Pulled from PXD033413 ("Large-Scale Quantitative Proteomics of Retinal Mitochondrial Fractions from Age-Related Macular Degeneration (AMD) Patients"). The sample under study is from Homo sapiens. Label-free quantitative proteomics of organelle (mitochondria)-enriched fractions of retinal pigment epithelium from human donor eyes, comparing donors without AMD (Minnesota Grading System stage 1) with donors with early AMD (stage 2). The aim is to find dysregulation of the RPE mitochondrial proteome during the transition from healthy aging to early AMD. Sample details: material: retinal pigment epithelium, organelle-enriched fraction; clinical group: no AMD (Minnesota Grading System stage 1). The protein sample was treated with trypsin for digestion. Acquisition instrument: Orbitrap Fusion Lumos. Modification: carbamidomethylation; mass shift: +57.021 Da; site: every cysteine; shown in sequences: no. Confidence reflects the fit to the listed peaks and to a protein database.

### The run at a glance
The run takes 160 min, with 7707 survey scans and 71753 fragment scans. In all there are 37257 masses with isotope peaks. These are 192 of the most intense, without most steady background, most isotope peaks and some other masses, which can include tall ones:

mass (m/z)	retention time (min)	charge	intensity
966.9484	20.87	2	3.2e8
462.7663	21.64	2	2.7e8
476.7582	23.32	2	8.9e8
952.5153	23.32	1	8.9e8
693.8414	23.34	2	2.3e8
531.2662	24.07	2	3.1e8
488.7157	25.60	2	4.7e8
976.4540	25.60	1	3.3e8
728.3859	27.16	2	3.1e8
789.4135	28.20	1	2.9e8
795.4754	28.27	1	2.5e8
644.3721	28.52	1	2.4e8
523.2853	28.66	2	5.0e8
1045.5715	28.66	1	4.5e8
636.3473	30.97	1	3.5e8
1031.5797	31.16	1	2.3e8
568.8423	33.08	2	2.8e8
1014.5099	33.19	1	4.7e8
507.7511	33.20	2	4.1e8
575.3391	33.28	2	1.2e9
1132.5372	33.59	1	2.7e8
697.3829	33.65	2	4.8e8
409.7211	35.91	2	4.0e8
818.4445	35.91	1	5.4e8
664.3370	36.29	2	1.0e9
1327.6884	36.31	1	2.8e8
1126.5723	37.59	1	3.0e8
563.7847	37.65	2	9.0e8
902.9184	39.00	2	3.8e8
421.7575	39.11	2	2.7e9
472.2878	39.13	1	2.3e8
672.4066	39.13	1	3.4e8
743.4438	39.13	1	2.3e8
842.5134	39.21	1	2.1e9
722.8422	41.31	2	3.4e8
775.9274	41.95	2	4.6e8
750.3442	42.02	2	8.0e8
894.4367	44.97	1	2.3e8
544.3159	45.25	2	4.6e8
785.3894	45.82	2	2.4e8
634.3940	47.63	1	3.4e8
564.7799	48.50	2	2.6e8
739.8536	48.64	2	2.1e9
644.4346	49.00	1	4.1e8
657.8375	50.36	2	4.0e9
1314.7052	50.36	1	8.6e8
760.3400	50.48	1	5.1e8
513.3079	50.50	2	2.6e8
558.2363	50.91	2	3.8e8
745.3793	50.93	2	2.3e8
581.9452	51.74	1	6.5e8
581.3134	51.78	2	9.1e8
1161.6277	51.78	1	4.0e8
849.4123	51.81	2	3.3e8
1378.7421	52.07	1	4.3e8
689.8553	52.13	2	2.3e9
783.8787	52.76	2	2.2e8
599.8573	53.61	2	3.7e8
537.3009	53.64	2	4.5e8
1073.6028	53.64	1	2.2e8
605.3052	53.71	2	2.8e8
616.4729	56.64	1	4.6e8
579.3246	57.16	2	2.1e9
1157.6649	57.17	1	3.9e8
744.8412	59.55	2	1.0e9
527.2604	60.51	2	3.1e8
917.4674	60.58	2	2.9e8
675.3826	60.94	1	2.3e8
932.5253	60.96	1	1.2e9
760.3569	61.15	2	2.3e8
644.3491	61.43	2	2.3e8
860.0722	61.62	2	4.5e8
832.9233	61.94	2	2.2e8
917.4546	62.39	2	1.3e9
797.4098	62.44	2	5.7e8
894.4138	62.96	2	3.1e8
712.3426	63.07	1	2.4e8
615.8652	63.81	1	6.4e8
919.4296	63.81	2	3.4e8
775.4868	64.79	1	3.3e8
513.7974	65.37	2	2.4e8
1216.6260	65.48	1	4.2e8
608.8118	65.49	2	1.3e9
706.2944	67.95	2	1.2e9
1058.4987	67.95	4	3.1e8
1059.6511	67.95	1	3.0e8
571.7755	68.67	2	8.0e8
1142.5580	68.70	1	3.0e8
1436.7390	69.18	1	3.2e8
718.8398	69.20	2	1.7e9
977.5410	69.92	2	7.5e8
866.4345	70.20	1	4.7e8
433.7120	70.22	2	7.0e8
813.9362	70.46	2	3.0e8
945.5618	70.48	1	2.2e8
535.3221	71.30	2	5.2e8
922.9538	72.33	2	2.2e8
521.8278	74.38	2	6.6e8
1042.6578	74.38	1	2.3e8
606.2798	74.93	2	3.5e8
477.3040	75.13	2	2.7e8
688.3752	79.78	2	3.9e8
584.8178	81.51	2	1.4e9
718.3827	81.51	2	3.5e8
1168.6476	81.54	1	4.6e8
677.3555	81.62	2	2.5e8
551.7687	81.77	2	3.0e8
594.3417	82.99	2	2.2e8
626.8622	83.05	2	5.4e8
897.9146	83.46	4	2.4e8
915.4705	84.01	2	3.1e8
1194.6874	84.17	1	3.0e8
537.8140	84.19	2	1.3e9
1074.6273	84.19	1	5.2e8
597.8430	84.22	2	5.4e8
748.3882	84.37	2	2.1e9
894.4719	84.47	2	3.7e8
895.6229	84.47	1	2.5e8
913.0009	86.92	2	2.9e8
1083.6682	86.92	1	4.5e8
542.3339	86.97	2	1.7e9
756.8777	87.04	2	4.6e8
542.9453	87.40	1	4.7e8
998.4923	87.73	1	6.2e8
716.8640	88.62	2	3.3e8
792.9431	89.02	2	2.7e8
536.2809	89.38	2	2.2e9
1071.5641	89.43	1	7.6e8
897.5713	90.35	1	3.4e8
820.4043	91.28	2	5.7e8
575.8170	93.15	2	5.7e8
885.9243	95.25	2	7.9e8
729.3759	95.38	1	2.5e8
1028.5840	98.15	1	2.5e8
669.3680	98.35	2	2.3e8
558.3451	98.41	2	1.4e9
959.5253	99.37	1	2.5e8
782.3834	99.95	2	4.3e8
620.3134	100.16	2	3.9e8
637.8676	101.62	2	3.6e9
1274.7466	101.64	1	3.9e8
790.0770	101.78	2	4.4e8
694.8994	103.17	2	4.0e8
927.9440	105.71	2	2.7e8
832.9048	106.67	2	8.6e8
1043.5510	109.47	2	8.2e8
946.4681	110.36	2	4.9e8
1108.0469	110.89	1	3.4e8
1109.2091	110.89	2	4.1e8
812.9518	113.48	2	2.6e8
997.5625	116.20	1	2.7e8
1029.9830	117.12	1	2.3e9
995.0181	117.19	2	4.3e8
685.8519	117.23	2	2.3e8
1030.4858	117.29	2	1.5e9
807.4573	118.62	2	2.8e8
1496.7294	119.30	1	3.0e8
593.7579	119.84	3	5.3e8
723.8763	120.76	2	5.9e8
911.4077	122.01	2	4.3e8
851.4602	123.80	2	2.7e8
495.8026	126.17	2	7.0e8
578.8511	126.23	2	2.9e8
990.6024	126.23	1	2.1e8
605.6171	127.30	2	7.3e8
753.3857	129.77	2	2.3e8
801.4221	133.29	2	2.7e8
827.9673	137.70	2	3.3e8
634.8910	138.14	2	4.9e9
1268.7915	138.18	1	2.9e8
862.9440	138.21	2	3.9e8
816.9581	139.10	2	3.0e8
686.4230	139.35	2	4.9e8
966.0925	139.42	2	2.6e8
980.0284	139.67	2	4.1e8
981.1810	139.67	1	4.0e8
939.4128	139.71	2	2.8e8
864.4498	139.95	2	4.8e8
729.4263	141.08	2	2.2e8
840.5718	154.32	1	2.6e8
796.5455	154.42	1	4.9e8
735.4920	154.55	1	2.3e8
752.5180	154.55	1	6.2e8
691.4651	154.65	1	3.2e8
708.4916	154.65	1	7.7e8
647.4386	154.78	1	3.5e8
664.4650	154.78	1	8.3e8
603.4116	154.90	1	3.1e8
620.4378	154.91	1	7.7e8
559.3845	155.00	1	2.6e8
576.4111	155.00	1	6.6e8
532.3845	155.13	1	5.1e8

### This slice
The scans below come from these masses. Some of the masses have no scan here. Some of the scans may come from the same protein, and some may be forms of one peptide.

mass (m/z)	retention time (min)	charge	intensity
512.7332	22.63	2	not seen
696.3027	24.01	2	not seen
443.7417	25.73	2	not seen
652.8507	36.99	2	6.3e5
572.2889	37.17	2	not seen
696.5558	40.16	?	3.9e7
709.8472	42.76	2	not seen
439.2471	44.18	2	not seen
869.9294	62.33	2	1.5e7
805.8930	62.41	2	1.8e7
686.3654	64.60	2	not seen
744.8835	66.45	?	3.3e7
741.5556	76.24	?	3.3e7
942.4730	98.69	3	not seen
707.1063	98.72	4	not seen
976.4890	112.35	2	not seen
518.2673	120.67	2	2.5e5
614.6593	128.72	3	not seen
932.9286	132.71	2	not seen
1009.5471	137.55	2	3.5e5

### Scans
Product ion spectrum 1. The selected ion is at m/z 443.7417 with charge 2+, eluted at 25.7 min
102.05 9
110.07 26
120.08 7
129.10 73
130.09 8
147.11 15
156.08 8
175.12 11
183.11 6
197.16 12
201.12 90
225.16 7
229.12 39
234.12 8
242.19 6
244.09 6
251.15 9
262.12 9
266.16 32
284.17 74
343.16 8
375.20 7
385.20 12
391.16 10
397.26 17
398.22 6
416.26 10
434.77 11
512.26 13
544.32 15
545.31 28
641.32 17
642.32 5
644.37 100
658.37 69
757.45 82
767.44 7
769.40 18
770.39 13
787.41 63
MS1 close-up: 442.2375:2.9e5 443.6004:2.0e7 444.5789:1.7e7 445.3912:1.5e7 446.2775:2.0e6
Assigned peaks:
m/z 102.05: imm E
m/z 110.07: imm H
m/z 120.08: imm F
m/z 129.10: y_1-18
m/z 130.09: y_1-17
m/z 147.11: y_1
m/z 201.12: a_2
m/z 229.12: b_2
m/z 234.12: internal NF-28
m/z 244.09: internal EN
m/z 251.15: internal IH
m/z 262.12: internal NF
m/z 266.16: y_2-18
m/z 284.17: y_2
m/z 343.16: b_3
m/z 375.20: internal NFI
m/z 385.20: y_6-18^2
m/z 391.16: internal ENF
m/z 397.26: y_3
m/z 398.22: internal FIH
m/z 512.26: internal NFIH
m/z 544.32: y_4
m/z 658.37: y_5
m/z 769.40: y_6-18
m/z 787.41: y_6
Suggested sequence: VENFIHK
Chance of being right: 99%
From: Phosphatidylinositol transfer protein alpha isoform (PITPNA, Q00169)

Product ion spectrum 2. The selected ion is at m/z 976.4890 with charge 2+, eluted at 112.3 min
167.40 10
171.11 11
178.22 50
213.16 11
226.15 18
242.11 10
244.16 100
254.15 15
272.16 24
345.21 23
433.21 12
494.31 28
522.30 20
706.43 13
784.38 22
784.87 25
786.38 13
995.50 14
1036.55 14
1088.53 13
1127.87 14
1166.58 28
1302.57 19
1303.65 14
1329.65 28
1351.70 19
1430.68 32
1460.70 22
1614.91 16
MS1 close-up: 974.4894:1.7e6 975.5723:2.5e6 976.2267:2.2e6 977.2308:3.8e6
Assigned peaks:
m/z 171.11: b_2
m/z 226.15: y_2-18
m/z 244.16: y_2
m/z 254.15: b_3-18
m/z 272.16: b_3
m/z 345.21: y_3
m/z 494.31: a_5
m/z 522.30: b_5
m/z 784.38: y_14^2
m/z 784.87: y_14^2 iso1
m/z 786.38: y_6
m/z 1329.65: b_13
m/z 1430.68: y_13
m/z 1460.70: b_14
Suggested sequence: GLTLHGATNGLMYMFTPK
Chance of being right: 99%
From: Sodium- and chloride-dependent transporter XTRP3 (SLC6A20, Q9NP91)

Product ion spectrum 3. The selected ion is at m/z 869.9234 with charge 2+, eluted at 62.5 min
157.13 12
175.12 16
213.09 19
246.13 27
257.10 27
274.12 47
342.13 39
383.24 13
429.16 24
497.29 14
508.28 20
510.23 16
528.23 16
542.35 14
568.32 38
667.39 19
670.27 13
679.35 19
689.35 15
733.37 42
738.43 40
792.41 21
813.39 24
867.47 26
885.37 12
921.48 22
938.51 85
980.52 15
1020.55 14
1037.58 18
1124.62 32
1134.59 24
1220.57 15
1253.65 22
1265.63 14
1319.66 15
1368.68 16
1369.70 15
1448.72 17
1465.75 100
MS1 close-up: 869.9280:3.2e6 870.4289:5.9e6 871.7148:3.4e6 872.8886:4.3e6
Assigned peaks:
m/z 213.09: internal PD
m/z 246.13: a_2
m/z 274.12: b_2
m/z 342.13: internal PDE
m/z 383.24: y_3
m/z 429.16: internal PDES
m/z 497.29: y_4
m/z 528.23: internal PDESV
m/z 568.32: y_5
m/z 667.39: y_6
m/z 733.37: y_14^2
m/z 738.43: y_7
m/z 813.39: y_15^2
m/z 867.47: y_8
m/z 921.48: y_9-17
m/z 938.51: y_9
m/z 1020.55: y_10-17
m/z 1037.58: y_10
m/z 1124.62: y_11
m/z 1253.65: y_12
m/z 1368.68: y_13
m/z 1448.72: y_14-17
m/z 1465.75: y_14
Suggested sequence: ICPDESVAEAVANHVK
Chance of being right: 99%
From: Interphotoreceptor matrix proteoglycan 2 (IMPG2, Q9BZV3)

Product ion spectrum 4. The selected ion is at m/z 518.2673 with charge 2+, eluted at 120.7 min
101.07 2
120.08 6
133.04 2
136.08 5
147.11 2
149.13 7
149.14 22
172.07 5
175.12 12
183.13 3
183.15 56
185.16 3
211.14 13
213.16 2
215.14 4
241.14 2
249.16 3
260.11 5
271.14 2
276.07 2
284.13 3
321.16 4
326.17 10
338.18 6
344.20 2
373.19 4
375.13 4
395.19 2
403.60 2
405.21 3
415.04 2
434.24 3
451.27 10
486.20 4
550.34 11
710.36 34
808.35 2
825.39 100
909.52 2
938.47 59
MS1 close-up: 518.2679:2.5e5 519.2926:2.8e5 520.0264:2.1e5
Assigned peaks:
m/z 133.04: imm C(cam)
m/z 136.08: imm Y
m/z 175.12: y_1
m/z 183.15: a_2
m/z 185.16: internal VL-28
m/z 211.14: b_2
m/z 213.16: internal VL
m/z 260.11: internal CV
m/z 276.07: internal DC
m/z 321.16: y_2-17
m/z 326.17: b_3
m/z 338.18: y_2
m/z 373.19: internal CVL
m/z 375.13: internal DCV
m/z 434.24: y_3-17
m/z 451.27: y_3
m/z 486.20: b_4
m/z 550.34: y_4
m/z 710.36: y_5
m/z 825.39: y_6
m/z 938.47: y_7
Suggested sequence: PLDCVLYR
Chance of being right: 99%
From: Melanocyte protein PMEL (PMEL, P40967)

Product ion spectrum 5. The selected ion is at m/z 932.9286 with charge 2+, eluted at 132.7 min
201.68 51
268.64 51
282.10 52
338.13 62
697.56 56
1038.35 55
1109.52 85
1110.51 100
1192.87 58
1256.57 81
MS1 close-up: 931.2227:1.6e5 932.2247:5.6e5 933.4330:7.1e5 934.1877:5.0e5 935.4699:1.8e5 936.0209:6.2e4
Assigned peaks:
m/z 338.13: y_3
m/z 1109.52: b_10
m/z 1256.57: b_11
Suggested sequence: VANILHDDCAFLSAFGD
Chance of being right: 60%
Lower-ranked matches: something else, probability 40%
From: Endoplasmic reticulum resident protein 44 (ERP44, Q9BS26), if the peptide is right

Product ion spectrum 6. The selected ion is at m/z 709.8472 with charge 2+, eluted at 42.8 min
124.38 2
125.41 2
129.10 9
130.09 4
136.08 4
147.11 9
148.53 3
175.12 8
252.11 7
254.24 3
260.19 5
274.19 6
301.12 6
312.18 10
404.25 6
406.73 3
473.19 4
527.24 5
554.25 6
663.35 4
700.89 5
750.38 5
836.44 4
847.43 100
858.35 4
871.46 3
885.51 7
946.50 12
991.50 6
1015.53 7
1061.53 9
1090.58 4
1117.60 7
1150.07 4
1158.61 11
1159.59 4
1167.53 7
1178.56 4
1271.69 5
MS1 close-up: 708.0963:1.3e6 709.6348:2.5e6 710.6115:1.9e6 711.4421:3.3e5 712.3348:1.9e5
Assigned peaks:
m/z 136.08: imm Y
m/z 175.12: y_1
m/z 274.19: y_2
m/z 301.12: internal AND
m/z 554.25: b_6-18
m/z 663.35: y_5
m/z 750.38: y_6
m/z 847.43: y_7
m/z 946.50: y_8
m/z 1061.53: y_9
Suggested sequence: ATANDVPSPYEVR
Chance of being right: 99%
From: Protein disulfide-isomerase A3 (PDIA3, P30101)

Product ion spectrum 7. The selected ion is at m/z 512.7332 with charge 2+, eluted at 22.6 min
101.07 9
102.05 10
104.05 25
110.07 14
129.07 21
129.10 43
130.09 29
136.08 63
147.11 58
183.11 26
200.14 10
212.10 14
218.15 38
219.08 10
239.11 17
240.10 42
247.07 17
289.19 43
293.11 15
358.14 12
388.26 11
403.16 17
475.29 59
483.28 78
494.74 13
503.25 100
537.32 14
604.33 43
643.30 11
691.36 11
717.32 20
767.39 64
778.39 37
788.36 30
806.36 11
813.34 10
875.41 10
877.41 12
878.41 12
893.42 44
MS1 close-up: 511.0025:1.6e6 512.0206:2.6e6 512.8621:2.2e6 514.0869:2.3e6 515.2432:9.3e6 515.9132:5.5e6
Assigned peaks:
m/z 101.07: imm Q
m/z 104.05: imm M
m/z 129.10: y_1-18
m/z 130.09: y_1-17
m/z 147.11: y_1
m/z 219.08: a_2
m/z 247.07: b_2
m/z 475.29: y_4
m/z 691.36: y_6
m/z 778.39: y_7
m/z 875.41: y_8-18
m/z 893.42: y_8
Suggested sequence: MDSTDQISK
Chance of being right: 99%
From: Interphotoreceptor matrix proteoglycan 2 (IMPG2, Q9BZV3)
Looks chimeric with: QQYESVAAK, charge 2, m/z 512.26; its peaks: y_2 218.15, y_3 289.19, y_4 388.26, y_6 604.33, y_7 767.39, b_7 806.36, b_8 877.41

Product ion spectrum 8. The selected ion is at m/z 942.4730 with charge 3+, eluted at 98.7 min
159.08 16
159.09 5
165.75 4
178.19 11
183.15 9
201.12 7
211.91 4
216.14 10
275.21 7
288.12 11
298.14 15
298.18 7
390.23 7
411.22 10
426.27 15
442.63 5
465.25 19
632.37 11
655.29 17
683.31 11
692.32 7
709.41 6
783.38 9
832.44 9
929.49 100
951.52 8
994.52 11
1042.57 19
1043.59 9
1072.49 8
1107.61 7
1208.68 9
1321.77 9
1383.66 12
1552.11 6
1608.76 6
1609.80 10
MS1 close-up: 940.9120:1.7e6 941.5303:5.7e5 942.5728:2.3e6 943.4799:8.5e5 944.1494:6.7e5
Assigned peaks:
m/z 159.08: b_2
m/z 159.09: imm W
m/z 201.12: internal LS
m/z 216.14: internal SK
m/z 275.21: y_2
m/z 288.12: b_3
m/z 298.14: internal AEP
m/z 298.18: internal PLS
m/z 390.23: y_3
m/z 426.27: internal PLSK
m/z 465.25: y_8^2
m/z 632.37: y_5
m/z 655.29: internal PAEIED
m/z 709.41: internal PLSKPW
m/z 832.44: y_7
m/z 929.49: y_8
m/z 1042.57: y_9
Suggested sequence: SAEPLSKPWLEDDDSLLPAEIEDKK
Chance of being right: 90%
From: Interphotoreceptor matrix proteoglycan 2 (IMPG2, Q9BZV3)

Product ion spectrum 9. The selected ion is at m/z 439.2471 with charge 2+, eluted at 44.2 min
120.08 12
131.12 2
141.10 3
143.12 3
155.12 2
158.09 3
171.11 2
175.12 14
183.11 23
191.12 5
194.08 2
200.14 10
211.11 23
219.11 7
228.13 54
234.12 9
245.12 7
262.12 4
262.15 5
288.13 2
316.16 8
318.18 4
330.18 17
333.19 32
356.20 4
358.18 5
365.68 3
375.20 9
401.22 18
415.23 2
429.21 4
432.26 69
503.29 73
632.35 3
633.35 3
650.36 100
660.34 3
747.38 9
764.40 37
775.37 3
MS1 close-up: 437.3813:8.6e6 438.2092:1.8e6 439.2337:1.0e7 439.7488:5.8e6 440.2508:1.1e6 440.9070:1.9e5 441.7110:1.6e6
Assigned peaks:
m/z 120.08: imm F
m/z 143.12: internal AV-28
m/z 158.09: y_1-17
m/z 171.11: internal AV
m/z 175.12: y_1
m/z 191.12: internal FA-28
m/z 200.14: a_2
m/z 211.11: b_2-17
m/z 219.11: internal FA
m/z 228.13: b_2
m/z 234.12: internal NF-28
m/z 245.12: y_2-17
m/z 262.12: internal NF
m/z 262.15: y_2
m/z 316.16: y_3-17
m/z 318.18: internal FAV
m/z 333.19: y_3
m/z 358.18: b_3-17
m/z 375.20: b_3
m/z 415.23: y_4-17
m/z 429.21: b_4-17
m/z 432.26: y_4
m/z 503.29: y_5
m/z 632.35: y_6-18
m/z 650.36: y_6
m/z 747.38: y_7-17
m/z 764.40: y_7
Suggested sequence: LNFAVASR
Chance of being right: 99%
From: Protein disulfide-isomerase A3 (PDIA3, P30101)

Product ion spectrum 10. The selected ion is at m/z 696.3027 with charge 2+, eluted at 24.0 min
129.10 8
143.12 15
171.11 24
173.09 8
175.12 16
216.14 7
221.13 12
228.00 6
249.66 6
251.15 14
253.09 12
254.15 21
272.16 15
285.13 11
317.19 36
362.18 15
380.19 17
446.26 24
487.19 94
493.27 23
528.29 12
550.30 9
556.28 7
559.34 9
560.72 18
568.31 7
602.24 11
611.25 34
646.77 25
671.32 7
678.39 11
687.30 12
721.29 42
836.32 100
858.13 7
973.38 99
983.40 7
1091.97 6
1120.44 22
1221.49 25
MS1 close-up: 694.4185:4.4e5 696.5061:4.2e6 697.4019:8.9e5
Assigned peaks:
m/z 143.12: a_2
m/z 171.11: b_2
m/z 173.09: internal AT
m/z 175.12: y_1
m/z 253.09: internal HD
m/z 254.15: b_3-18
m/z 272.16: b_3
m/z 285.13: internal FH
m/z 317.19: y_3
m/z 487.19: y_8^2
m/z 560.72: y_9^2
m/z 602.24: y_10-18^2
m/z 611.25: y_10^2
m/z 646.77: y_11^2
m/z 671.32: b_6
m/z 687.30: parent-18^2
m/z 721.29: y_6
m/z 836.32: y_7
m/z 973.38: y_8
m/z 1120.44: y_9
m/z 1221.49: y_10
Suggested sequence: VATFHDCEDAAR
Chance of being right: 99%
From: Dolichol-phosphate mannosyltransferase subunit 3 (DPM3, Q9P2X0)

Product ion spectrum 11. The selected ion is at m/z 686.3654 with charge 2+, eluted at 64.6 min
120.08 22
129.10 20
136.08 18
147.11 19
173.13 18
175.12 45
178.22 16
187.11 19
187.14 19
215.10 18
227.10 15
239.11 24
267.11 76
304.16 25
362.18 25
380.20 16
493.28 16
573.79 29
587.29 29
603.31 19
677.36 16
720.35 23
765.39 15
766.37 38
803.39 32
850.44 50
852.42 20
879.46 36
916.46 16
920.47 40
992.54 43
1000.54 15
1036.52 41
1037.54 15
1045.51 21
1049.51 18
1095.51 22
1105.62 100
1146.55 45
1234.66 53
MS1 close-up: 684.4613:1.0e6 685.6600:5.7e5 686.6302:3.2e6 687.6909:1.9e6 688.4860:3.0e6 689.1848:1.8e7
Assigned peaks:
m/z 136.08: imm Y
m/z 175.12: y_1
m/z 239.11: a_2
m/z 267.11: b_2
m/z 362.18: b_3-18
m/z 380.20: b_3
m/z 493.28: b_4
m/z 603.31: y_5
m/z 677.36: parent-18^2
m/z 766.37: y_6
m/z 879.46: y_7
m/z 992.54: y_8
m/z 1105.62: y_9
m/z 1234.66: y_10
Suggested sequence: HELLIYEEVAR
Chance of being right: 99%
From: MAGUK p55 subfamily member 2 (MPP2, Q14168)

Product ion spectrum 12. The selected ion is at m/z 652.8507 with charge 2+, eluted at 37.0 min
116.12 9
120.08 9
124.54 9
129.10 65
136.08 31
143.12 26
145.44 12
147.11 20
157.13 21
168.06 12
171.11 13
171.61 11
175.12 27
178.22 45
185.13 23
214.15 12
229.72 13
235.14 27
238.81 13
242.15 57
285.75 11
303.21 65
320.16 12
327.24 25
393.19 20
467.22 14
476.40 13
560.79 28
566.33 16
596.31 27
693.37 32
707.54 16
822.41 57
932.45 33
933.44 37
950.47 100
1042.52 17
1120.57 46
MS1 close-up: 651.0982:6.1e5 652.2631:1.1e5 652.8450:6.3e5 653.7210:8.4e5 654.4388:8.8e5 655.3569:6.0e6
Assigned peaks:
m/z 120.08: imm F
m/z 143.12: internal GI-28
m/z 157.13: a_2
m/z 171.11: internal GI
m/z 175.12: y_1
m/z 185.13: b_2
m/z 242.15: b_3
m/z 303.21: y_2
m/z 467.22: y_7-17^2
m/z 560.79: y_9^2
m/z 596.31: y_10^2
m/z 693.37: y_5
m/z 822.41: y_6
m/z 932.45: y_7-18
m/z 933.44: y_7-17
m/z 950.47: y_7
m/z 1120.57: y_9
Suggested sequence: LAGIQEFQDKR
Chance of being right: 99%
From: Synaptojanin-1 (SYNJ1, O43426)

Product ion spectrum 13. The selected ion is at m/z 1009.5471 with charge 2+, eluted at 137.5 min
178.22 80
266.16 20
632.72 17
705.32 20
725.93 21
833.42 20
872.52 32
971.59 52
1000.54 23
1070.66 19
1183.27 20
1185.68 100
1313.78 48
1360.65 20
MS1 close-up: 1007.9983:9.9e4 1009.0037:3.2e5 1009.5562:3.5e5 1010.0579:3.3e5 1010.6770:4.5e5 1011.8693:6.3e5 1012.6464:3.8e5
Assigned peaks:
m/z 266.16: internal HK
m/z 705.32: b_6
m/z 725.93: y_13^2
m/z 833.42: b_7
m/z 872.52: y_8
m/z 971.59: y_9
m/z 1000.54: parent-18^2
m/z 1070.66: y_10
m/z 1185.68: y_11
m/z 1313.78: y_12
Suggested sequence: [-17.0265]-QLLDDHKDVVTLLAEGLR
Chance of being right: 90%
From: Branched-chain alpha-ketoacid dehydrogenase kinase (BCKDK, O14874)

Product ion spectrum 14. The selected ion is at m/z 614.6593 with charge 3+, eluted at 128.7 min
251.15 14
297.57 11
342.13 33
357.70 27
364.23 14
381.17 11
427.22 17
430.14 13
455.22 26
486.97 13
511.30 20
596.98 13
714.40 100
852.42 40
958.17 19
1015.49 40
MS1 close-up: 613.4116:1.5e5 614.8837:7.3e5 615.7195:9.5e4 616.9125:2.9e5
Assigned peaks:
m/z 251.15: b_2
m/z 342.13: internal PDE
m/z 357.70: y_6^2
m/z 364.23: b_3
m/z 455.22: internal IPED
m/z 511.30: b_4
m/z 714.40: y_6
m/z 852.42: b_7
m/z 1015.49: b_8
Suggested sequence: LHLFPDEYIPEDILK
Chance of being right: 90%
From: Large ribosomal subunit protein uL13m (MRPL13, Q9BYD1)

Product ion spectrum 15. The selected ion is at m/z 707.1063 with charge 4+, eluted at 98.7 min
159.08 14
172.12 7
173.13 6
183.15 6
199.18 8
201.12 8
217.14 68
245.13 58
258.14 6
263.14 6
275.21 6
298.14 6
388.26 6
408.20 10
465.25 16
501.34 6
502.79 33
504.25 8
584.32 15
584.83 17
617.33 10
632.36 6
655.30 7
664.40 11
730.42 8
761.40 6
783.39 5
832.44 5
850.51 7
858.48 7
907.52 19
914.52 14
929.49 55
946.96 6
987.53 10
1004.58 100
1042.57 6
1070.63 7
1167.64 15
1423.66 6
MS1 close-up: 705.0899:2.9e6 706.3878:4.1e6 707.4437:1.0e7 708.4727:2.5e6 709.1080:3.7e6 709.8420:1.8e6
The same neutral mass as scan 8, at another charge and at about the same time. Shared peaks include scan 8's b_2, y_2, y_5, y_7, y_8, y_8^2 and y_9.
Assigned peaks:
m/z 159.08: b_2
m/z 275.21: y_2
m/z 465.25: y_8^2
m/z 632.36: y_5
m/z 761.40: y_6
m/z 832.44: y_7
m/z 929.49: y_8
m/z 1042.57: y_9
Suggested sequence: SAEPLSKPWLEDDDSLLPAEIEDKK
Chance of being right: 90%
From: Interphotoreceptor matrix proteoglycan 2 (IMPG2, Q9BZV3)
Looks chimeric with: MLYPGSVYLLQK, charge 2, m/z 706.39; its peaks: b_2 245.13, y_3 388.26, b_3 408.20, y_4 501.34, y_5 664.40, y_7 850.51, y_8 907.52, y_9 1004.58, y_10 1167.64

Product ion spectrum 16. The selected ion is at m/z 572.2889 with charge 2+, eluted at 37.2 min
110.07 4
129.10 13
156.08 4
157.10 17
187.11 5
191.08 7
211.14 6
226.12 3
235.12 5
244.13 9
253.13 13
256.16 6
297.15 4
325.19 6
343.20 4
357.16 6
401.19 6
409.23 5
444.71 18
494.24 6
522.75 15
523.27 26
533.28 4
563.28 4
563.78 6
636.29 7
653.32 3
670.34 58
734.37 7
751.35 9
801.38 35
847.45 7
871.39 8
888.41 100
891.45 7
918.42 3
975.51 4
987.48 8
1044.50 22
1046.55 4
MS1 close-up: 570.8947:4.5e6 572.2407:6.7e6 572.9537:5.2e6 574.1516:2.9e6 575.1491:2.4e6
Assigned peaks:
m/z 110.07: imm H
m/z 129.10: a_2
m/z 156.08: y_1
m/z 157.10: b_2
m/z 187.11: internal VS
m/z 226.12: internal GVS-18
m/z 235.12: y_2-18
m/z 244.13: internal GVS
m/z 253.13: y_2
m/z 256.16: b_3
m/z 325.19: b_4-18
m/z 343.20: b_4
m/z 401.19: y_6^2
m/z 409.23: y_3
m/z 444.71: y_7^2
m/z 494.24: y_8^2
m/z 522.75: y_9^2
m/z 523.27: y_4
m/z 563.28: parent-18^2
m/z 563.78: parent-17^2
m/z 653.32: y_5-17
m/z 670.34: y_5
m/z 801.38: y_6
m/z 871.39: y_7-17
m/z 888.41: y_7
m/z 891.45: b_8
m/z 987.48: y_8
m/z 1044.50: y_9
Suggested sequence: VGVSMFNRPH
Chance of being right: 99%
From: Transmembrane protein 14C (TMEM14C, Q9P0S9)

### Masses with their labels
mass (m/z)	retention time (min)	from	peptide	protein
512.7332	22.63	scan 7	MDSTDQISK	IMPG2
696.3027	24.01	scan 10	VATFHDCEDAAR	DPM3
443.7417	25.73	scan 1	VENFIHK	PITPNA
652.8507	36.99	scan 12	LAGIQEFQDKR	SYNJ1
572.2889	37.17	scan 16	VGVSMFNRPH	TMEM14C
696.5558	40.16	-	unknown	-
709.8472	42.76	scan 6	ATANDVPSPYEVR	PDIA3
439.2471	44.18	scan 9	LNFAVASR	PDIA3
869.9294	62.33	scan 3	ICPDESVAEAVANHVK	IMPG2
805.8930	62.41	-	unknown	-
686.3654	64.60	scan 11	HELLIYEEVAR	MPP2
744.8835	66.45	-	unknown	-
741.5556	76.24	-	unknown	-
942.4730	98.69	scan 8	SAEPLSKPWLEDDDSLLPAEIEDKK	IMPG2
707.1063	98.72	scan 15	SAEPLSKPWLEDDDSLLPAEIEDKK	IMPG2
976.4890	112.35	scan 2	GLTLHGATNGLMYMFTPK	SLC6A20
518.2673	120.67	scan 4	PLDCVLYR	PMEL
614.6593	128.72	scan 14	LHLFPDEYIPEDILK	MRPL13
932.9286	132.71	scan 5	VANILHDDCAFLSAFGD (uncertain)	ERP44, if the peptide is right
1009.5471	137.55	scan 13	[-17.0265]-QLLDDHKDVVTLLAEGLR	BCKDK

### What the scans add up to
- Scans 3, 7, 8 and 15: 3 peptides of Interphotoreceptor matrix proteoglycan 2 (IMPG2, Q9BZV3). These scans cover residues 91-106, 624-648 and 655-663 of its 1241 residues.
- Scans 6 and 9: 2 peptides of Protein disulfide-isomerase A3 (PDIA3, P30101). These scans cover residues 297-304 and 436-448 of its 505 residues.